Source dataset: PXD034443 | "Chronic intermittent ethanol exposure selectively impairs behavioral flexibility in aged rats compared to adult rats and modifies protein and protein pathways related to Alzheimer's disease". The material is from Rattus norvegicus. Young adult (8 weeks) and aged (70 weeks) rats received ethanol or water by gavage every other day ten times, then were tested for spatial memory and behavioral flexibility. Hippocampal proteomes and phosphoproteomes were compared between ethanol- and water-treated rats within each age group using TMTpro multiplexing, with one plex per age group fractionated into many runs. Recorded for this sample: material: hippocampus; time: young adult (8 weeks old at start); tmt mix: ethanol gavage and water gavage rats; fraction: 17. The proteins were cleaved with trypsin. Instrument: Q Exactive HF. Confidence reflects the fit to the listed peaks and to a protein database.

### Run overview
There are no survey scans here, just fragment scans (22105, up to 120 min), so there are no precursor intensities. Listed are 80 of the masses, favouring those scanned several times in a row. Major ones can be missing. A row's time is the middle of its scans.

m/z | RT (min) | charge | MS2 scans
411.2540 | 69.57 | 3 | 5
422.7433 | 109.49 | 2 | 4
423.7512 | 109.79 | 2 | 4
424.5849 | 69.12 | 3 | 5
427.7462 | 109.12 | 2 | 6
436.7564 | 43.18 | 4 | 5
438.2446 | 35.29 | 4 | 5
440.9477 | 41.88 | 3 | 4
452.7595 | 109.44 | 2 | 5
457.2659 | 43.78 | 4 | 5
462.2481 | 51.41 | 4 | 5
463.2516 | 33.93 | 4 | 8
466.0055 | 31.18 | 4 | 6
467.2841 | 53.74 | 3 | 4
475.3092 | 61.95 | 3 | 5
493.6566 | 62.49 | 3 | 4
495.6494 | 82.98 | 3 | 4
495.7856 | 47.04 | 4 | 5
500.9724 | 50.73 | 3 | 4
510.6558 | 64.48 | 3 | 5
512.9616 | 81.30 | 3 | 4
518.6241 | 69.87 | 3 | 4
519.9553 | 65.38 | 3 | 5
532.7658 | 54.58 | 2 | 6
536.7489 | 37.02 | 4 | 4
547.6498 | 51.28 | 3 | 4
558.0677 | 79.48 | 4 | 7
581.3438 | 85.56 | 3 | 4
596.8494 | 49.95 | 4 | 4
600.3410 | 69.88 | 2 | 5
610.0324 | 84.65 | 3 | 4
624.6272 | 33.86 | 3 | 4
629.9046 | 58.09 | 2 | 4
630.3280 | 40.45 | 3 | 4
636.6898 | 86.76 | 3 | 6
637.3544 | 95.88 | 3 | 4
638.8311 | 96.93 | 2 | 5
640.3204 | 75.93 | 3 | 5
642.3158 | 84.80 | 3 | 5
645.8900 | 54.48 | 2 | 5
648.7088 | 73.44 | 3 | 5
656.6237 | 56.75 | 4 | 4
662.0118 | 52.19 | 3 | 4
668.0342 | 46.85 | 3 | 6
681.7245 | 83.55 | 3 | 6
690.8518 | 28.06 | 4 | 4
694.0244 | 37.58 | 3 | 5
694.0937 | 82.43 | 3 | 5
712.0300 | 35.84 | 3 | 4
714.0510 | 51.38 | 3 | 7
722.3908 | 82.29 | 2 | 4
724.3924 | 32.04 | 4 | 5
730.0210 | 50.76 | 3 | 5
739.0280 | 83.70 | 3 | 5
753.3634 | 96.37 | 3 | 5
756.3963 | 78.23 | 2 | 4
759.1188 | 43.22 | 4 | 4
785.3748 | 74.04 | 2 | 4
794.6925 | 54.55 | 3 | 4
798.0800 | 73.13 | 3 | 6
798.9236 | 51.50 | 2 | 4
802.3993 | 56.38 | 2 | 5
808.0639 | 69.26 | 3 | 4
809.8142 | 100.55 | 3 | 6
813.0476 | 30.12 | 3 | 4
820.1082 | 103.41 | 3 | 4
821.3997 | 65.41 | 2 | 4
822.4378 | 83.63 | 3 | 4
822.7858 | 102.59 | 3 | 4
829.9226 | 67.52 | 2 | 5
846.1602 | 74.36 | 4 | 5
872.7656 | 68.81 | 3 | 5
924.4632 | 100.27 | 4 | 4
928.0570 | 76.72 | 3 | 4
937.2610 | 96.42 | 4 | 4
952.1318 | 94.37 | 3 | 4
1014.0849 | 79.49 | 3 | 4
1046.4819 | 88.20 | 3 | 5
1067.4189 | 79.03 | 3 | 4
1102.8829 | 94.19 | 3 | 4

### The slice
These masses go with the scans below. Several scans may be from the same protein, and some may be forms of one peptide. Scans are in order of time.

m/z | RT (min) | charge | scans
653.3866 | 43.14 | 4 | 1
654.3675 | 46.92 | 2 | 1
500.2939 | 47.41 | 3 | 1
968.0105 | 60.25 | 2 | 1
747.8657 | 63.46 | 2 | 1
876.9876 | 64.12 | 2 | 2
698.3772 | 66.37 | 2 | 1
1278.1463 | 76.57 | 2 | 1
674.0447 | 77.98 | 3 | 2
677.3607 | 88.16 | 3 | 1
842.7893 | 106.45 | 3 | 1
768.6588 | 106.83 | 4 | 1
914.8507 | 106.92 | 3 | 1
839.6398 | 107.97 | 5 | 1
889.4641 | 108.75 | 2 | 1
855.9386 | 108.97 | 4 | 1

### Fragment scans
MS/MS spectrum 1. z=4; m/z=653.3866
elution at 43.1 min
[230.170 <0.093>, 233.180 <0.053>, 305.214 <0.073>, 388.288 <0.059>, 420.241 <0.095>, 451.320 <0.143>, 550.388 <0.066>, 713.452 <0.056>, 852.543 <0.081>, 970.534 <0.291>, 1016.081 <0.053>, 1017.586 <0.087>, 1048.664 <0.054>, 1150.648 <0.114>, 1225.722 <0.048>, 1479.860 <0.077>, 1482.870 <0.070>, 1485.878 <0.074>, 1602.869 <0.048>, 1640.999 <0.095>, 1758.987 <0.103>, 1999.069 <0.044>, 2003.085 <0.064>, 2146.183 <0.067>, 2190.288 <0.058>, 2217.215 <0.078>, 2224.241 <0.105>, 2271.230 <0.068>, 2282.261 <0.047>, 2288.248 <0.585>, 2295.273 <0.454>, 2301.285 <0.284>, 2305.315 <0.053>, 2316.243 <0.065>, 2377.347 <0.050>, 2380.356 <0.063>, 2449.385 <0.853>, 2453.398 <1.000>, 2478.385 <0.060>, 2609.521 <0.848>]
Fragment ions: 451.320 (y1) | 550.388 (y2) | 713.452 (y3) | 970.534 (y5) | 1758.987 (y9) | 420.241 (b1) | 852.543 (b2) | 1048.664 (b4) | 1640.999 (b6) | 305.214 (intact tag)
Proposed peptide: (+304.21)-DK(+304.21)PVC(+57.02)K(+304.21)PC(+57.02)YVK(+304.21) (probable, 90%)

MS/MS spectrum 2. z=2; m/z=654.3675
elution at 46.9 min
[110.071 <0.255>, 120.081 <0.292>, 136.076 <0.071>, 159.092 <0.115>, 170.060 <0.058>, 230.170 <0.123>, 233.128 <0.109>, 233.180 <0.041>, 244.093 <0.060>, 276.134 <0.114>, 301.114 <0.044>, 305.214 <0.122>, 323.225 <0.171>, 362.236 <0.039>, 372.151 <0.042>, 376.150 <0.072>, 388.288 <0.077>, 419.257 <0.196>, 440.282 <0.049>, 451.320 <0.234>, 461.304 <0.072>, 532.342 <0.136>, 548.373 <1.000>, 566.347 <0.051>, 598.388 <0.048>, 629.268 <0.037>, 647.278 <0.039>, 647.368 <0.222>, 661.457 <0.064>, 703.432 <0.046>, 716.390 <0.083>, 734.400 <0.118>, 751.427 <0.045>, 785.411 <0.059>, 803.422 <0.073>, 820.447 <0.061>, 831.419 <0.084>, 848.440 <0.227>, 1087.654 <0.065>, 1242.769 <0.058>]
Fragment ions: 451.320 (y1) | 548.373 (y2) | 661.457 (y3) | 276.134 (b3) | 647.278 (b7) | 629.268 (b7-H2O) | 244.093 (int(AGD)) | 301.114 (int(GDQ)) | 372.151 (int(AGDQ)) | 120.081 (Imm-F) | 305.214 (intact tag)
Proposed peptide: AGFAGDQIPK(+304.21) (likely, 70%)

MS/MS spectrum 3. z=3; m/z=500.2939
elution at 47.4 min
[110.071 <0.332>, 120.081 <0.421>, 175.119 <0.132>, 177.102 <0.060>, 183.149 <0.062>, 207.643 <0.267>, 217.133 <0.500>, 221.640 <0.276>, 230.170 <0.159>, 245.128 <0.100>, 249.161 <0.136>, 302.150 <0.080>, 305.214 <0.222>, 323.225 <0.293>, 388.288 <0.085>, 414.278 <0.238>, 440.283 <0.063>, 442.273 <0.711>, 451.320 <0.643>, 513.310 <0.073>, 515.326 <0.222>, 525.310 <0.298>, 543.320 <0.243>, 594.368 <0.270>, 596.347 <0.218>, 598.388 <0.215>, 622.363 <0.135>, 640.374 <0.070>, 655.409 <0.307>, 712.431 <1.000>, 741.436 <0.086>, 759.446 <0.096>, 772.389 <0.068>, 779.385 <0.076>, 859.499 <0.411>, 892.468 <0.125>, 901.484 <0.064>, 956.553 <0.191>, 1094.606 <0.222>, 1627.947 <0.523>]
Fragment ions: 451.320 (y1) | 598.388 (y2) | 712.431 (y3) | 859.499 (y4) | 956.553 (y5) | 543.320 (b2) | 640.374 (b3) | 901.484 (b5) | 525.310 (b2-H2O) | 622.363 (b3-H2O) | 515.326 (a2) | 217.133 (int(PF-CO)) | 245.128 (int(PF)) | 110.071 (Imm-H) | 120.081 (Imm-F) | 305.214 (intact tag)
Proposed peptide: (+304.21)-THPFNFK(+304.21) (possible, 55%); else (+304.21)-THFPNFK(+304.21) (unlikely, 15%)
The peaks leave doubt about the order of one residue pair.

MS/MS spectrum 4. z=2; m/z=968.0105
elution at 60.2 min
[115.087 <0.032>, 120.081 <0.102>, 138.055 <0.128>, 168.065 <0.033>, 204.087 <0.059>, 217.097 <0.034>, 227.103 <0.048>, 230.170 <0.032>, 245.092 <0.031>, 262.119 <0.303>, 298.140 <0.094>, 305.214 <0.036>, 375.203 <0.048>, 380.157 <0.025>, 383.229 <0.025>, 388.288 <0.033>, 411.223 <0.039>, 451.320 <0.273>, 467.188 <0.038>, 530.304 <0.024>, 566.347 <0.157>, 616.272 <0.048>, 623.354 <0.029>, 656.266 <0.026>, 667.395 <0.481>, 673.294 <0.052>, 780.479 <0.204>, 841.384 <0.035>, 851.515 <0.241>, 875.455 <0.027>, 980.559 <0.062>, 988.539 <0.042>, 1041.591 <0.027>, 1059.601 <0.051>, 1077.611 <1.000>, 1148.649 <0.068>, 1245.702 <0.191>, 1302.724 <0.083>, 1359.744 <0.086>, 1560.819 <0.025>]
Fragment ions: 451.320 (y1) | 566.347 (y2) | 667.395 (y3) | 780.479 (y4) | 851.515 (y5) | 980.559 (y6) | 1077.611 (y7) | 1148.649 (y8) | 1245.702 (y9) | 623.354 (y9(2+)) | 1302.724 (y10) | 1359.744 (y11) | 1560.819 (y13) | 262.119 (b2) | 375.203 (b3) | 1059.601 (y7-H2O) | 245.092 (b2-NH3) | 616.272 (b6-NH3) | 673.294 (b7-NH3) | 841.384 (b9-NH3) | 227.103 (int(PE)) | 298.140 (int(APE)) | 411.223 (int(PEAI)) | 120.081 (Imm-F) | 305.214 (intact tag)
Proposed peptide: FNISNGGPAPEAITDK(+304.21) (confident, 99%)

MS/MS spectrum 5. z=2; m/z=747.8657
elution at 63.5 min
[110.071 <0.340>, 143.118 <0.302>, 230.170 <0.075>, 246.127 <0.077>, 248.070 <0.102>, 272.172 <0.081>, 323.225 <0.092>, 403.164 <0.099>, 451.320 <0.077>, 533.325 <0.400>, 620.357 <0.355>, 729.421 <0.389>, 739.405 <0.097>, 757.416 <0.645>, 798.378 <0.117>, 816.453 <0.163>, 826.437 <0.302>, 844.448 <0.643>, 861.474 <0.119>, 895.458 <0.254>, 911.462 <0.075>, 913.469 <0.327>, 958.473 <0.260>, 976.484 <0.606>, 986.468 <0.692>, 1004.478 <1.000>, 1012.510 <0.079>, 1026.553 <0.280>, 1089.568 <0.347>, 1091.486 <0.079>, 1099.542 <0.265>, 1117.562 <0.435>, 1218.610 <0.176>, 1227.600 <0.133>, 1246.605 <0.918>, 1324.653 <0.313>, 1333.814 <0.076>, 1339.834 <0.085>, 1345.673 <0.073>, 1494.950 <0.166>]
Fragment ions: 533.325 (b2) | 620.357 (b3) | 757.416 (b4) | 844.448 (b5) | 1004.478 (b6) | 1117.562 (b7) | 1246.605 (b8) | 1345.673 (b9) | 739.405 (b4-H2O) | 826.437 (b5-H2O) | 986.468 (b6-H2O) | 1099.542 (b7-H2O) | 729.421 (a4) | 816.453 (a5) | 976.484 (a6) | 1089.568 (a7) | 1218.610 (a8) | 248.070 (int(SC(+57.02))) | 403.164 (int(C(+57.02)LE)) | 110.071 (Imm-H)
Proposed peptide: (+304.21)-LDSHSC(+57.02)LEVM (confident, 99%)

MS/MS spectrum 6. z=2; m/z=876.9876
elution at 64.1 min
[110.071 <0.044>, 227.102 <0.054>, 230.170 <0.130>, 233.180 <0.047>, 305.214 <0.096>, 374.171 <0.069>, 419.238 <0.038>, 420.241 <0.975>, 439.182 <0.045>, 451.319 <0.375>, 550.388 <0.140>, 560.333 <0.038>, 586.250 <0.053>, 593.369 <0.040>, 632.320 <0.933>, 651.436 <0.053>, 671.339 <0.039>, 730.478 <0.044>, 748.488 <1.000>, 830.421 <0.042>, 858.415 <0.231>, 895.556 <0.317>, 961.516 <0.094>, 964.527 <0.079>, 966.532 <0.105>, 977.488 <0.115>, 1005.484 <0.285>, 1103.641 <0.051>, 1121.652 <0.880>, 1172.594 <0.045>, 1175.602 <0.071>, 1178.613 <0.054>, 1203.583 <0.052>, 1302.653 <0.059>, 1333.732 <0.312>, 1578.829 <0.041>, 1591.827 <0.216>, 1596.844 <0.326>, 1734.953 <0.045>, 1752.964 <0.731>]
Fragment ions: 451.319 (y1) | 550.388 (y2) | 651.436 (y3) | 748.488 (y4) | 895.556 (y5) | 1121.652 (y7) | 1333.732 (y9) | 420.241 (b1) | 632.320 (b3) | 858.415 (b5) | 1005.484 (b6) | 1203.583 (b8) | 1302.653 (b9) | 730.478 (y4-H2O) | 1103.641 (y7-H2O) | 830.421 (a5) | 977.488 (a6) | 1752.964 (precursor) | 227.102 (int(PE)) | 374.171 (int(PEF)) | 439.182 (int(PDPE)) | 586.250 (int(PDPEF)) | 671.339 (int(PEFPTV)) | 305.214 (intact tag)
Proposed peptide: (+304.21)-DPDPEFPTVK(+304.21) (confident, 99%)

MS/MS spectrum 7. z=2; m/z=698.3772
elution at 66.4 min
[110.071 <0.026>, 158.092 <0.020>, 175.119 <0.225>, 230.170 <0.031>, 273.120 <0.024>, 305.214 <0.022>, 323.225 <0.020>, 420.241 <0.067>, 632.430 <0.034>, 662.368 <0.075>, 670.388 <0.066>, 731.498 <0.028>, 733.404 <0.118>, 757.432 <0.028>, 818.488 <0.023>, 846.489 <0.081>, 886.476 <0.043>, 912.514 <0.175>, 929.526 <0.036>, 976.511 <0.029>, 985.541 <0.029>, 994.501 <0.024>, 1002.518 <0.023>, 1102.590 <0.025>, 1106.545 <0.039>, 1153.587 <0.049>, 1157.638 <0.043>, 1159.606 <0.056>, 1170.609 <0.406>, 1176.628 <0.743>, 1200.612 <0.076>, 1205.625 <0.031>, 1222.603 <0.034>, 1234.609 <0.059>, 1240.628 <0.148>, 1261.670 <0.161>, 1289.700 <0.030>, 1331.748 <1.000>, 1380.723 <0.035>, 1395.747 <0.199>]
Fragment ions: 175.119 (y1) | 976.511 (y8) | 420.241 (b1) | 662.368 (b3) | 733.404 (b4) | 846.489 (b5) | 158.092 (y1-NH3) | 273.120 (y2-NH3) | 670.388 (y6-CH4SO) | 912.514 (y8-CH4SO) | 929.526 (b6-CH4SO) | 1157.638 (b8-CH4SO) | 818.488 (a5) | 1395.747 (precursor) | 305.214 (intact tag)
Proposed peptide: (+304.21)-DLEALM(+15.99)LDR (probable, 90%)

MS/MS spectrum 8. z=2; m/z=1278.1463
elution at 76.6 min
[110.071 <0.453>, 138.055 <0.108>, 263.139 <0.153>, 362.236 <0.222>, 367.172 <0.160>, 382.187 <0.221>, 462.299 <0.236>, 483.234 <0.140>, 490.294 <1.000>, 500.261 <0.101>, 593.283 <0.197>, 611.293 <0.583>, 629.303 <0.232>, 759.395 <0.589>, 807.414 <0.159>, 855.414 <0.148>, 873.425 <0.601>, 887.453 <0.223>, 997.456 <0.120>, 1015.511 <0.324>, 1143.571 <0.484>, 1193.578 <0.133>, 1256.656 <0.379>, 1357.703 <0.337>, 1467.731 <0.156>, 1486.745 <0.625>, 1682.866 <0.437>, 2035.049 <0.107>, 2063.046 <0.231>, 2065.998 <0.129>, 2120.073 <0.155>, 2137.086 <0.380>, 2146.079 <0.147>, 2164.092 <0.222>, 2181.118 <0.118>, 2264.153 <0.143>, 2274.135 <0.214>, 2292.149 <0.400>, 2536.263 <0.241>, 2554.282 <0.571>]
Fragment ions: 263.139 (y2) | 629.303 (y5) | 873.425 (y7) | 2065.998 (y18) | 362.236 (b1) | 490.294 (b2) | 759.395 (b5) | 887.453 (b6) | 1015.511 (b7) | 1143.571 (b8) | 1256.656 (b9) | 1357.703 (b10) | 1486.745 (b11) | 1682.866 (b13) | 611.293 (y5-H2O) | 855.414 (y7-H2O) | 462.299 (a2) | 367.172 (int(HTQ)) | 382.187 (int(PFH)) | 483.234 (int(PFHT)) | 110.071 (Imm-H)
Proposed peptide: (+304.21)-GQPGDQQQLTEPVPFHTQPF (confident, 99%)

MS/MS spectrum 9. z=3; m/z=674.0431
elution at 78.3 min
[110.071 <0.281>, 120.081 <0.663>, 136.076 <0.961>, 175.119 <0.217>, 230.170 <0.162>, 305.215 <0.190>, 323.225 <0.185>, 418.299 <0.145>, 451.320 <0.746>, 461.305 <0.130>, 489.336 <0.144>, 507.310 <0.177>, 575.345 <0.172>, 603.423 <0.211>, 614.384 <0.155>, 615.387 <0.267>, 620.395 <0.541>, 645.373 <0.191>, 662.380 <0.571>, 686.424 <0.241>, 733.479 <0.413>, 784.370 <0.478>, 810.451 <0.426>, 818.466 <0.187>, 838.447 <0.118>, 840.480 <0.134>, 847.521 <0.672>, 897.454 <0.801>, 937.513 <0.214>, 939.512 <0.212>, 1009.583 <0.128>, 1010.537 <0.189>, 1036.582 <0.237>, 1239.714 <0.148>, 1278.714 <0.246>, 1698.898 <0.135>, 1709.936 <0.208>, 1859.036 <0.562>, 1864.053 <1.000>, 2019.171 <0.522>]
Fragment ions: 175.119 (y1) | 784.370 (y6) | 897.454 (y7) | 1010.537 (y8) | 507.310 (b2) | 620.395 (b3) | 733.479 (b4) | 847.521 (b5) | 110.071 (Imm-H) | 136.076 (Imm-Y) | 305.215 (intact tag)
Proposed peptide: (+304.21)-TTLLNYILTEQHNR (confident, 99%)

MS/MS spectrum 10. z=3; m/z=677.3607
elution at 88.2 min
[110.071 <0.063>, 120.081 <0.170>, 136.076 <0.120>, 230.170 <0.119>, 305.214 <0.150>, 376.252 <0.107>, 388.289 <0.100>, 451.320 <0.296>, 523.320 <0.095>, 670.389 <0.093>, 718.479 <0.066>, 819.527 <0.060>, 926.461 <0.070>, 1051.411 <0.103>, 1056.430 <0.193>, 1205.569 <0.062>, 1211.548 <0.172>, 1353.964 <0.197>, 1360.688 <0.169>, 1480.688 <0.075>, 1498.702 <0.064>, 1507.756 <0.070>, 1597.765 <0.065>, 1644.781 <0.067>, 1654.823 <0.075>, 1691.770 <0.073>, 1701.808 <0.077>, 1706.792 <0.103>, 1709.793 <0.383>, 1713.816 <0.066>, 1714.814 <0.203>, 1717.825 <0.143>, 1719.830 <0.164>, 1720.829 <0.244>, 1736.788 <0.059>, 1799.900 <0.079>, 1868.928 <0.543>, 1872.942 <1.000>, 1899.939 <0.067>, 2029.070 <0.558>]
Fragment ions: 451.320 (y1) | 718.479 (y4) | 819.527 (y5) | 1360.688 (y9) | 1507.756 (y10) | 1654.823 (y11) | 376.252 (b1) | 523.320 (b2) | 670.389 (b3) | 1211.548 (b7) | 1480.688 (b10) | 120.081 (Imm-F) | 305.214 (intact tag)
Proposed peptide: (+304.21)-AFFPC(+57.02)FDTPAVK(+304.21) with a sodium ion in place of a proton (+21.982 Da); the site is not settled (probable, 90%)

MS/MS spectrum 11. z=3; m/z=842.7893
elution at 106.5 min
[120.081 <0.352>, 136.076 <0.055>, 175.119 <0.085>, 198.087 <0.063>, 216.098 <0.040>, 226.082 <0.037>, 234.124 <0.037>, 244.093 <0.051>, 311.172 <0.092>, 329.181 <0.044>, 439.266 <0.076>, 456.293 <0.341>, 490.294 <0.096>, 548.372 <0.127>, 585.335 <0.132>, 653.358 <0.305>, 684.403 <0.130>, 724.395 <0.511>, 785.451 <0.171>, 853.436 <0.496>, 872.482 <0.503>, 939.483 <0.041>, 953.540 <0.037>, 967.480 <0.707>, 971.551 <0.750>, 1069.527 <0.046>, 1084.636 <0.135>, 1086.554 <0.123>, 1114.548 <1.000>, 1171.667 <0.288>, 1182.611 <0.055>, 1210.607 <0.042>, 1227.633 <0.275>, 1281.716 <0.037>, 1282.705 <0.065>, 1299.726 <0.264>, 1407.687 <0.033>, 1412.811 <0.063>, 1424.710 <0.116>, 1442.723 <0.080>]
Fragment ions: 175.119 (y1) | 456.293 (y4) | 585.335 (y5) | 684.403 (y6) | 785.451 (y7) | 872.482 (y8) | 971.551 (y9) | 1084.636 (y10) | 1171.667 (y11) | 1299.726 (y12) | 1412.811 (y13) | 490.294 (b2) | 653.358 (b3) | 724.395 (b4) | 853.436 (b5) | 967.480 (b6) | 1114.548 (b7) | 1227.633 (b8) | 1442.723 (b10) | 439.266 (y4-NH3) | 953.540 (y9-H2O) | 1281.716 (y12-H2O) | 1282.705 (y12-NH3) | 1210.607 (b8-NH3) | 1424.710 (b10-H2O) | 939.483 (a6) | 1086.554 (a7) | 198.087 (int(QS-H2O)) | 216.098 (int(QS)) | 226.082 (int(EN-H2O)) | 244.093 (int(EN)) | 311.172 (int(IQS-H2O)) | 329.181 (int(IQS)) | 120.081 (Imm-F) | 136.076 (Imm-Y)
Proposed peptide: (+304.21)-ANYAENFIQSIVSTVEPALR (confident, 99%)

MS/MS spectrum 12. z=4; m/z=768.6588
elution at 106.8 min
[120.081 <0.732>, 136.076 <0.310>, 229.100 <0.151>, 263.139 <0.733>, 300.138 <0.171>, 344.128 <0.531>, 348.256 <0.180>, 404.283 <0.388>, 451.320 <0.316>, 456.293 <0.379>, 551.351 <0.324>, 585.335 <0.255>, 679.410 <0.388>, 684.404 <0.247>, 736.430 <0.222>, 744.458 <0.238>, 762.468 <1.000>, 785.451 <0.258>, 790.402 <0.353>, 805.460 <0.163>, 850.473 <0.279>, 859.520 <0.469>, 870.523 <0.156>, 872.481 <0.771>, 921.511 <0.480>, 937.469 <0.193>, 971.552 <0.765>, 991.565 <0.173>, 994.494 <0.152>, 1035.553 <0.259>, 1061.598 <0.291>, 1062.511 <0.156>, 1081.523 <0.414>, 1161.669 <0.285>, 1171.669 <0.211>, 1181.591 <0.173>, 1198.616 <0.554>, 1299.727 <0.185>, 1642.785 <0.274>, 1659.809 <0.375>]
Against scan 11, this peptide measures about 545.26 Da heavier. Recurring here: scan 11's y4, y5, y6, y7, y8, y9, y11 and y12. Moved by the same mass: that scan's b2 to 1035.553 (b7 here), b3 to 1198.616 (b8 here), b7 to 1659.809 (b12 here).
Fragment ions: 456.293 (y4) | 585.335 (y5) | 684.404 (y6) | 785.451 (y7) | 872.481 (y8) | 971.552 (y9) | 1171.669 (y11) | 1299.727 (y12) | 404.283 (b1) | 551.351 (b2) | 679.410 (b3) | 736.430 (b4) | 850.473 (b5) | 921.511 (b6) | 1035.553 (b7) | 1198.616 (b8) | 1659.809 (b12) | 1181.591 (b8-NH3) | 1642.785 (b12-NH3) | 120.081 (Imm-F) | 136.076 (Imm-Y)
Proposed peptide: (+304.21)-VFQGNANYAENFIQSIVSTVEPALR (confident, 99%)

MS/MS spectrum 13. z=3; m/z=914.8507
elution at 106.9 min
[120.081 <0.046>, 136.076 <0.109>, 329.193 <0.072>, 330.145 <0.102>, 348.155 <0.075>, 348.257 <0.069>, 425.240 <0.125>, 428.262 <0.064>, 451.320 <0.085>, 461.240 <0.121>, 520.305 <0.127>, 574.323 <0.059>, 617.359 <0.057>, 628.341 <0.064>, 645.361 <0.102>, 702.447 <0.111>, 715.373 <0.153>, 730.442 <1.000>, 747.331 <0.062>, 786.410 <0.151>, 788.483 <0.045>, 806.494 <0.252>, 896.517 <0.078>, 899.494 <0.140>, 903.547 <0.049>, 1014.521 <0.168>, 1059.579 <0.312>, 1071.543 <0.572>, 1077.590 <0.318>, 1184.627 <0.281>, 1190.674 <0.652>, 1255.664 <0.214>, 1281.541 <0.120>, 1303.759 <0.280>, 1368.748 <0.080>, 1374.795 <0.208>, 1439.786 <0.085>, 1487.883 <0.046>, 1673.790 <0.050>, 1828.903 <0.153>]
Fragment ions: 329.193 (y3) | 428.262 (y4) | 628.341 (y6) | 715.373 (y7) | 786.410 (y8) | 899.494 (y9) | 1014.521 (y10) | 1071.543 (y11) | 1184.627 (y12) | 1255.664 (y13) | 1368.748 (y14) | 1439.786 (y15) | 520.305 (b2) | 617.359 (b3) | 730.442 (b4) | 1077.590 (b7) | 1190.674 (b8) | 1303.759 (b9) | 1374.795 (b10) | 1487.883 (b11) | 896.517 (b6-H2O) | 1059.579 (b7-H2O) | 702.447 (a4) | 330.145 (int(PSY-H2O)) | 348.155 (int(PSY)) | 461.240 (int(IPSY)) | 574.323 (int(PSYLI)) | 645.361 (int(PSYLIA)) | 136.076 (Imm-Y)
Proposed peptide: (+304.21)-SQPIPSYLIALAIGDLASAEVGPR (confident, 99%)

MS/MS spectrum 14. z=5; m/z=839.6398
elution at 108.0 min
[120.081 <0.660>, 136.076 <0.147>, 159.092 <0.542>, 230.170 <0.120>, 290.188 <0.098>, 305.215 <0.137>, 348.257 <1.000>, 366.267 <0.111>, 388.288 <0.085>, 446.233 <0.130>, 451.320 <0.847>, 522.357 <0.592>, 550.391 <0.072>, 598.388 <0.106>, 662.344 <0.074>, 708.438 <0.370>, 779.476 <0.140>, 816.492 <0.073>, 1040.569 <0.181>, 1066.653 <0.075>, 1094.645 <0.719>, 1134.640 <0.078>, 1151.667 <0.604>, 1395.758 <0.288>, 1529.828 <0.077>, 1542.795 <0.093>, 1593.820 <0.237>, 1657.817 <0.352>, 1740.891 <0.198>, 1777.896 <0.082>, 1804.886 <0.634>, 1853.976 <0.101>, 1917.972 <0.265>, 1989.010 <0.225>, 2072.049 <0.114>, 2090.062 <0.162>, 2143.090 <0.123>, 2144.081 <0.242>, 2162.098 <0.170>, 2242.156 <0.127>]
Fragment ions: 451.320 (y1) | 522.357 (y2) | 708.438 (y3) | 779.476 (y4) | 1040.569 (y7) | 662.344 (b3) | 1094.645 (b4) | 1151.667 (b5) | 1395.758 (b7) | 1542.795 (b8) | 1657.817 (b9) | 1804.886 (b10) | 1917.972 (b11) | 1989.010 (b12) | 2090.062 (b13) | 1134.640 (b5-NH3) | 1593.820 (b9-CH4SO) | 1740.891 (b10-CH4SO) | 1853.976 (b11-CH4SO) | 2072.049 (b13-H2O) | 2143.090 (b14-H2O) | 2144.081 (b14-NH3) | 2242.156 (b15-H2O) | 1066.653 (a4) | 120.081 (Imm-F) | 159.092 (Imm-W) | 305.215 (intact tag)
Proposed peptide: (+304.21)-ENNK(+304.21)GPM(+15.99)M(+15.99)DFLATAVFAFMWLVSSSAWAK(+304.21) (confident, 99%)

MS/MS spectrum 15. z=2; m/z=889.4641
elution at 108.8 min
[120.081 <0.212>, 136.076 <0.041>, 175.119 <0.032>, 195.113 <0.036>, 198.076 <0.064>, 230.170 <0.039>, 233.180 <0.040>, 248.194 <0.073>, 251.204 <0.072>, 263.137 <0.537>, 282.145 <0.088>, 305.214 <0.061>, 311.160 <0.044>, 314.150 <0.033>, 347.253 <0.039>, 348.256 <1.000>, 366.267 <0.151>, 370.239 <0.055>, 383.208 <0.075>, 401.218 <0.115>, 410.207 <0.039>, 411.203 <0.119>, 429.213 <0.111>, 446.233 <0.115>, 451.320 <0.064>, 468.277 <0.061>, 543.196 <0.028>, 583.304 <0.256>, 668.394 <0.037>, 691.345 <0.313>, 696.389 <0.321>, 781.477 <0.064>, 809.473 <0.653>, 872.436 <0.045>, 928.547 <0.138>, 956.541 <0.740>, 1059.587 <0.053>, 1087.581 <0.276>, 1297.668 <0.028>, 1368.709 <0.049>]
Fragment ions: 263.137 (y2) | 410.207 (y3) | 691.345 (y6) | 468.277 (b1) | 583.304 (b2) | 696.389 (b3) | 809.473 (b4) | 956.541 (b5) | 1087.581 (b6) | 1368.709 (b9) | 668.394 (a3) | 781.477 (a4) | 928.547 (a5) | 1059.587 (a6) | 195.113 (int(PP)) | 282.145 (int(PPS)) | 429.213 (int(PPSF)) | 120.081 (Imm-F) | 136.076 (Imm-Y) | 305.214 (intact tag)
Proposed peptide: (+304.21)-YDLLFMPPSFPF (confident, 99%)

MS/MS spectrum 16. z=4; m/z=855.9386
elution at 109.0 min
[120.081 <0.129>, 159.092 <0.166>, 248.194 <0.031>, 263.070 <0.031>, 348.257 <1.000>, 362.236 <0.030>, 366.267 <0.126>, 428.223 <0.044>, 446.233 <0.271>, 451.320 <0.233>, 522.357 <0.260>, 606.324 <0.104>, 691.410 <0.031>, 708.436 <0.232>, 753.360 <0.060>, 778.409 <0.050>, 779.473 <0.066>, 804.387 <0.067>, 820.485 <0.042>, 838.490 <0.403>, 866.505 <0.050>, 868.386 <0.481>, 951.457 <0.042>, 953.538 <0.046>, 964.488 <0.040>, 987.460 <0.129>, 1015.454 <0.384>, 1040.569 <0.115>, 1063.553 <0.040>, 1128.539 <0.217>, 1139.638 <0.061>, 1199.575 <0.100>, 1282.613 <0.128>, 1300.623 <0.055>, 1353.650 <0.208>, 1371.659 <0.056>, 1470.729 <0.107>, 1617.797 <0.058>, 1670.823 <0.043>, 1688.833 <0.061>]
Fragment ions: 451.320 (y1) | 522.357 (y2) | 708.436 (y3) | 779.473 (y4) | 866.505 (y5) | 953.538 (y6) | 1040.569 (y7) | 1139.638 (y8) | 362.236 (b1) | 753.360 (b4) | 868.386 (b5) | 1015.454 (b6) | 1128.539 (b7) | 1199.575 (b8) | 1300.623 (b9) | 1371.659 (b10) | 1470.729 (b11) | 1617.797 (b12) | 1688.833 (b13) | 691.410 (y3-NH3) | 1282.613 (b9-H2O) | 1353.650 (b10-H2O) | 1670.823 (b13-H2O) | 987.460 (a6) | 120.081 (Imm-F) | 159.092 (Imm-W)
Proposed peptide: (+304.21)-GPM(+31.99)MDFLATAVFAFM(+15.99)WLVSSSAWAK(+304.21) (possible, 45%); else (+304.21)-GPM(+31.99)MDFLATAVFAFMW(+15.99)LVSSSAWAK(+304.21) (unlikely, 20%); else (+304.21)-GPMM(+31.99)DFLATAVFAFM(+15.99)WLVSSSAWAK(+304.21) (unlikely, 20%)
Too few site-determining ions to place the modification firmly.

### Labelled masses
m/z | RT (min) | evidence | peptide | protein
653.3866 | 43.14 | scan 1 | (+304.21)-DK(+304.21)PVC(+57.02)K(+304.21)PC(+57.02)YVK(+304.21) | Tes
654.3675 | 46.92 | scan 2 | AGFAGDQIPK(+304.21) (uncertain) | Actr1a, if the peptide is right
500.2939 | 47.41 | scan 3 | (+304.21)-THPFNFK(+304.21) (uncertain) | -
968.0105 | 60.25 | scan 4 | FNISNGGPAPEAITDK(+304.21) | Pgm1
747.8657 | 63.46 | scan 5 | (+304.21)-LDSHSC(+57.02)LEVM | Rnpep
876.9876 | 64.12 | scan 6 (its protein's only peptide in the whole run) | (+304.21)-DPDPEFPTVK(+304.21) | Pgm2 (rests on one peptide)
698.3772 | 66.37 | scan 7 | (+304.21)-DLEALM(+15.99)LDR | Pgm1
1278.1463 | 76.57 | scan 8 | (+304.21)-GQPGDQQQLTEPVPFHTQPF | Rnpep
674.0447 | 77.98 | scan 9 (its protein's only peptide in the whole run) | (+304.21)-TTLLNYILTEQHNR | Zng1 (rests on one peptide)
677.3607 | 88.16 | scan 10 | (+304.21)-AFFPC(+57.02)FDTPAVK(+304.21) + a sodium ion in place of a proton (+21.982 Da) (site open) | Rnpep
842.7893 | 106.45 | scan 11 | (+304.21)-ANYAENFIQSIVSTVEPALR | Pgm1
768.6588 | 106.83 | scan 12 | (+304.21)-VFQGNANYAENFIQSIVSTVEPALR | Pgm1
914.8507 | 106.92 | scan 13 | (+304.21)-SQPIPSYLIALAIGDLASAEVGPR | Rnpep
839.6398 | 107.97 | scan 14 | (+304.21)-ENNK(+304.21)GPM(+15.99)M(+15.99)DFLATAVFAFMWLVSSSAWAK(+304.21) | Syp
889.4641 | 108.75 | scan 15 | (+304.21)-YDLLFMPPSFPF | Rnpep
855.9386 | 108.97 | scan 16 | (+304.21)-GPM(+31.99)MDFLATAVFAFM(+15.99)WLVSSSAWAK(+304.21) (site uncertain) | Syp

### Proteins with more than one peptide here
- Scans 4, 7, 11 and 12: 4 peptides of Phosphoglucomutase-1 (Pgm1, P38652). These scans cover residues 28-52, 131-146 and 444-452 of its 562 residues.
- Scans 5, 8, 10, 13 and 15: 5 peptides of Aminopeptidase B (Rnpep, O09175). These scans cover residues 80-89, 96-115, 177-188, 223-246 and 286-297 of its 650 residues.
- Scans 14 and 16: 2 peptides of Synaptophysin (Syp, P07825). These scans cover residues 129-157 of its 307 residues.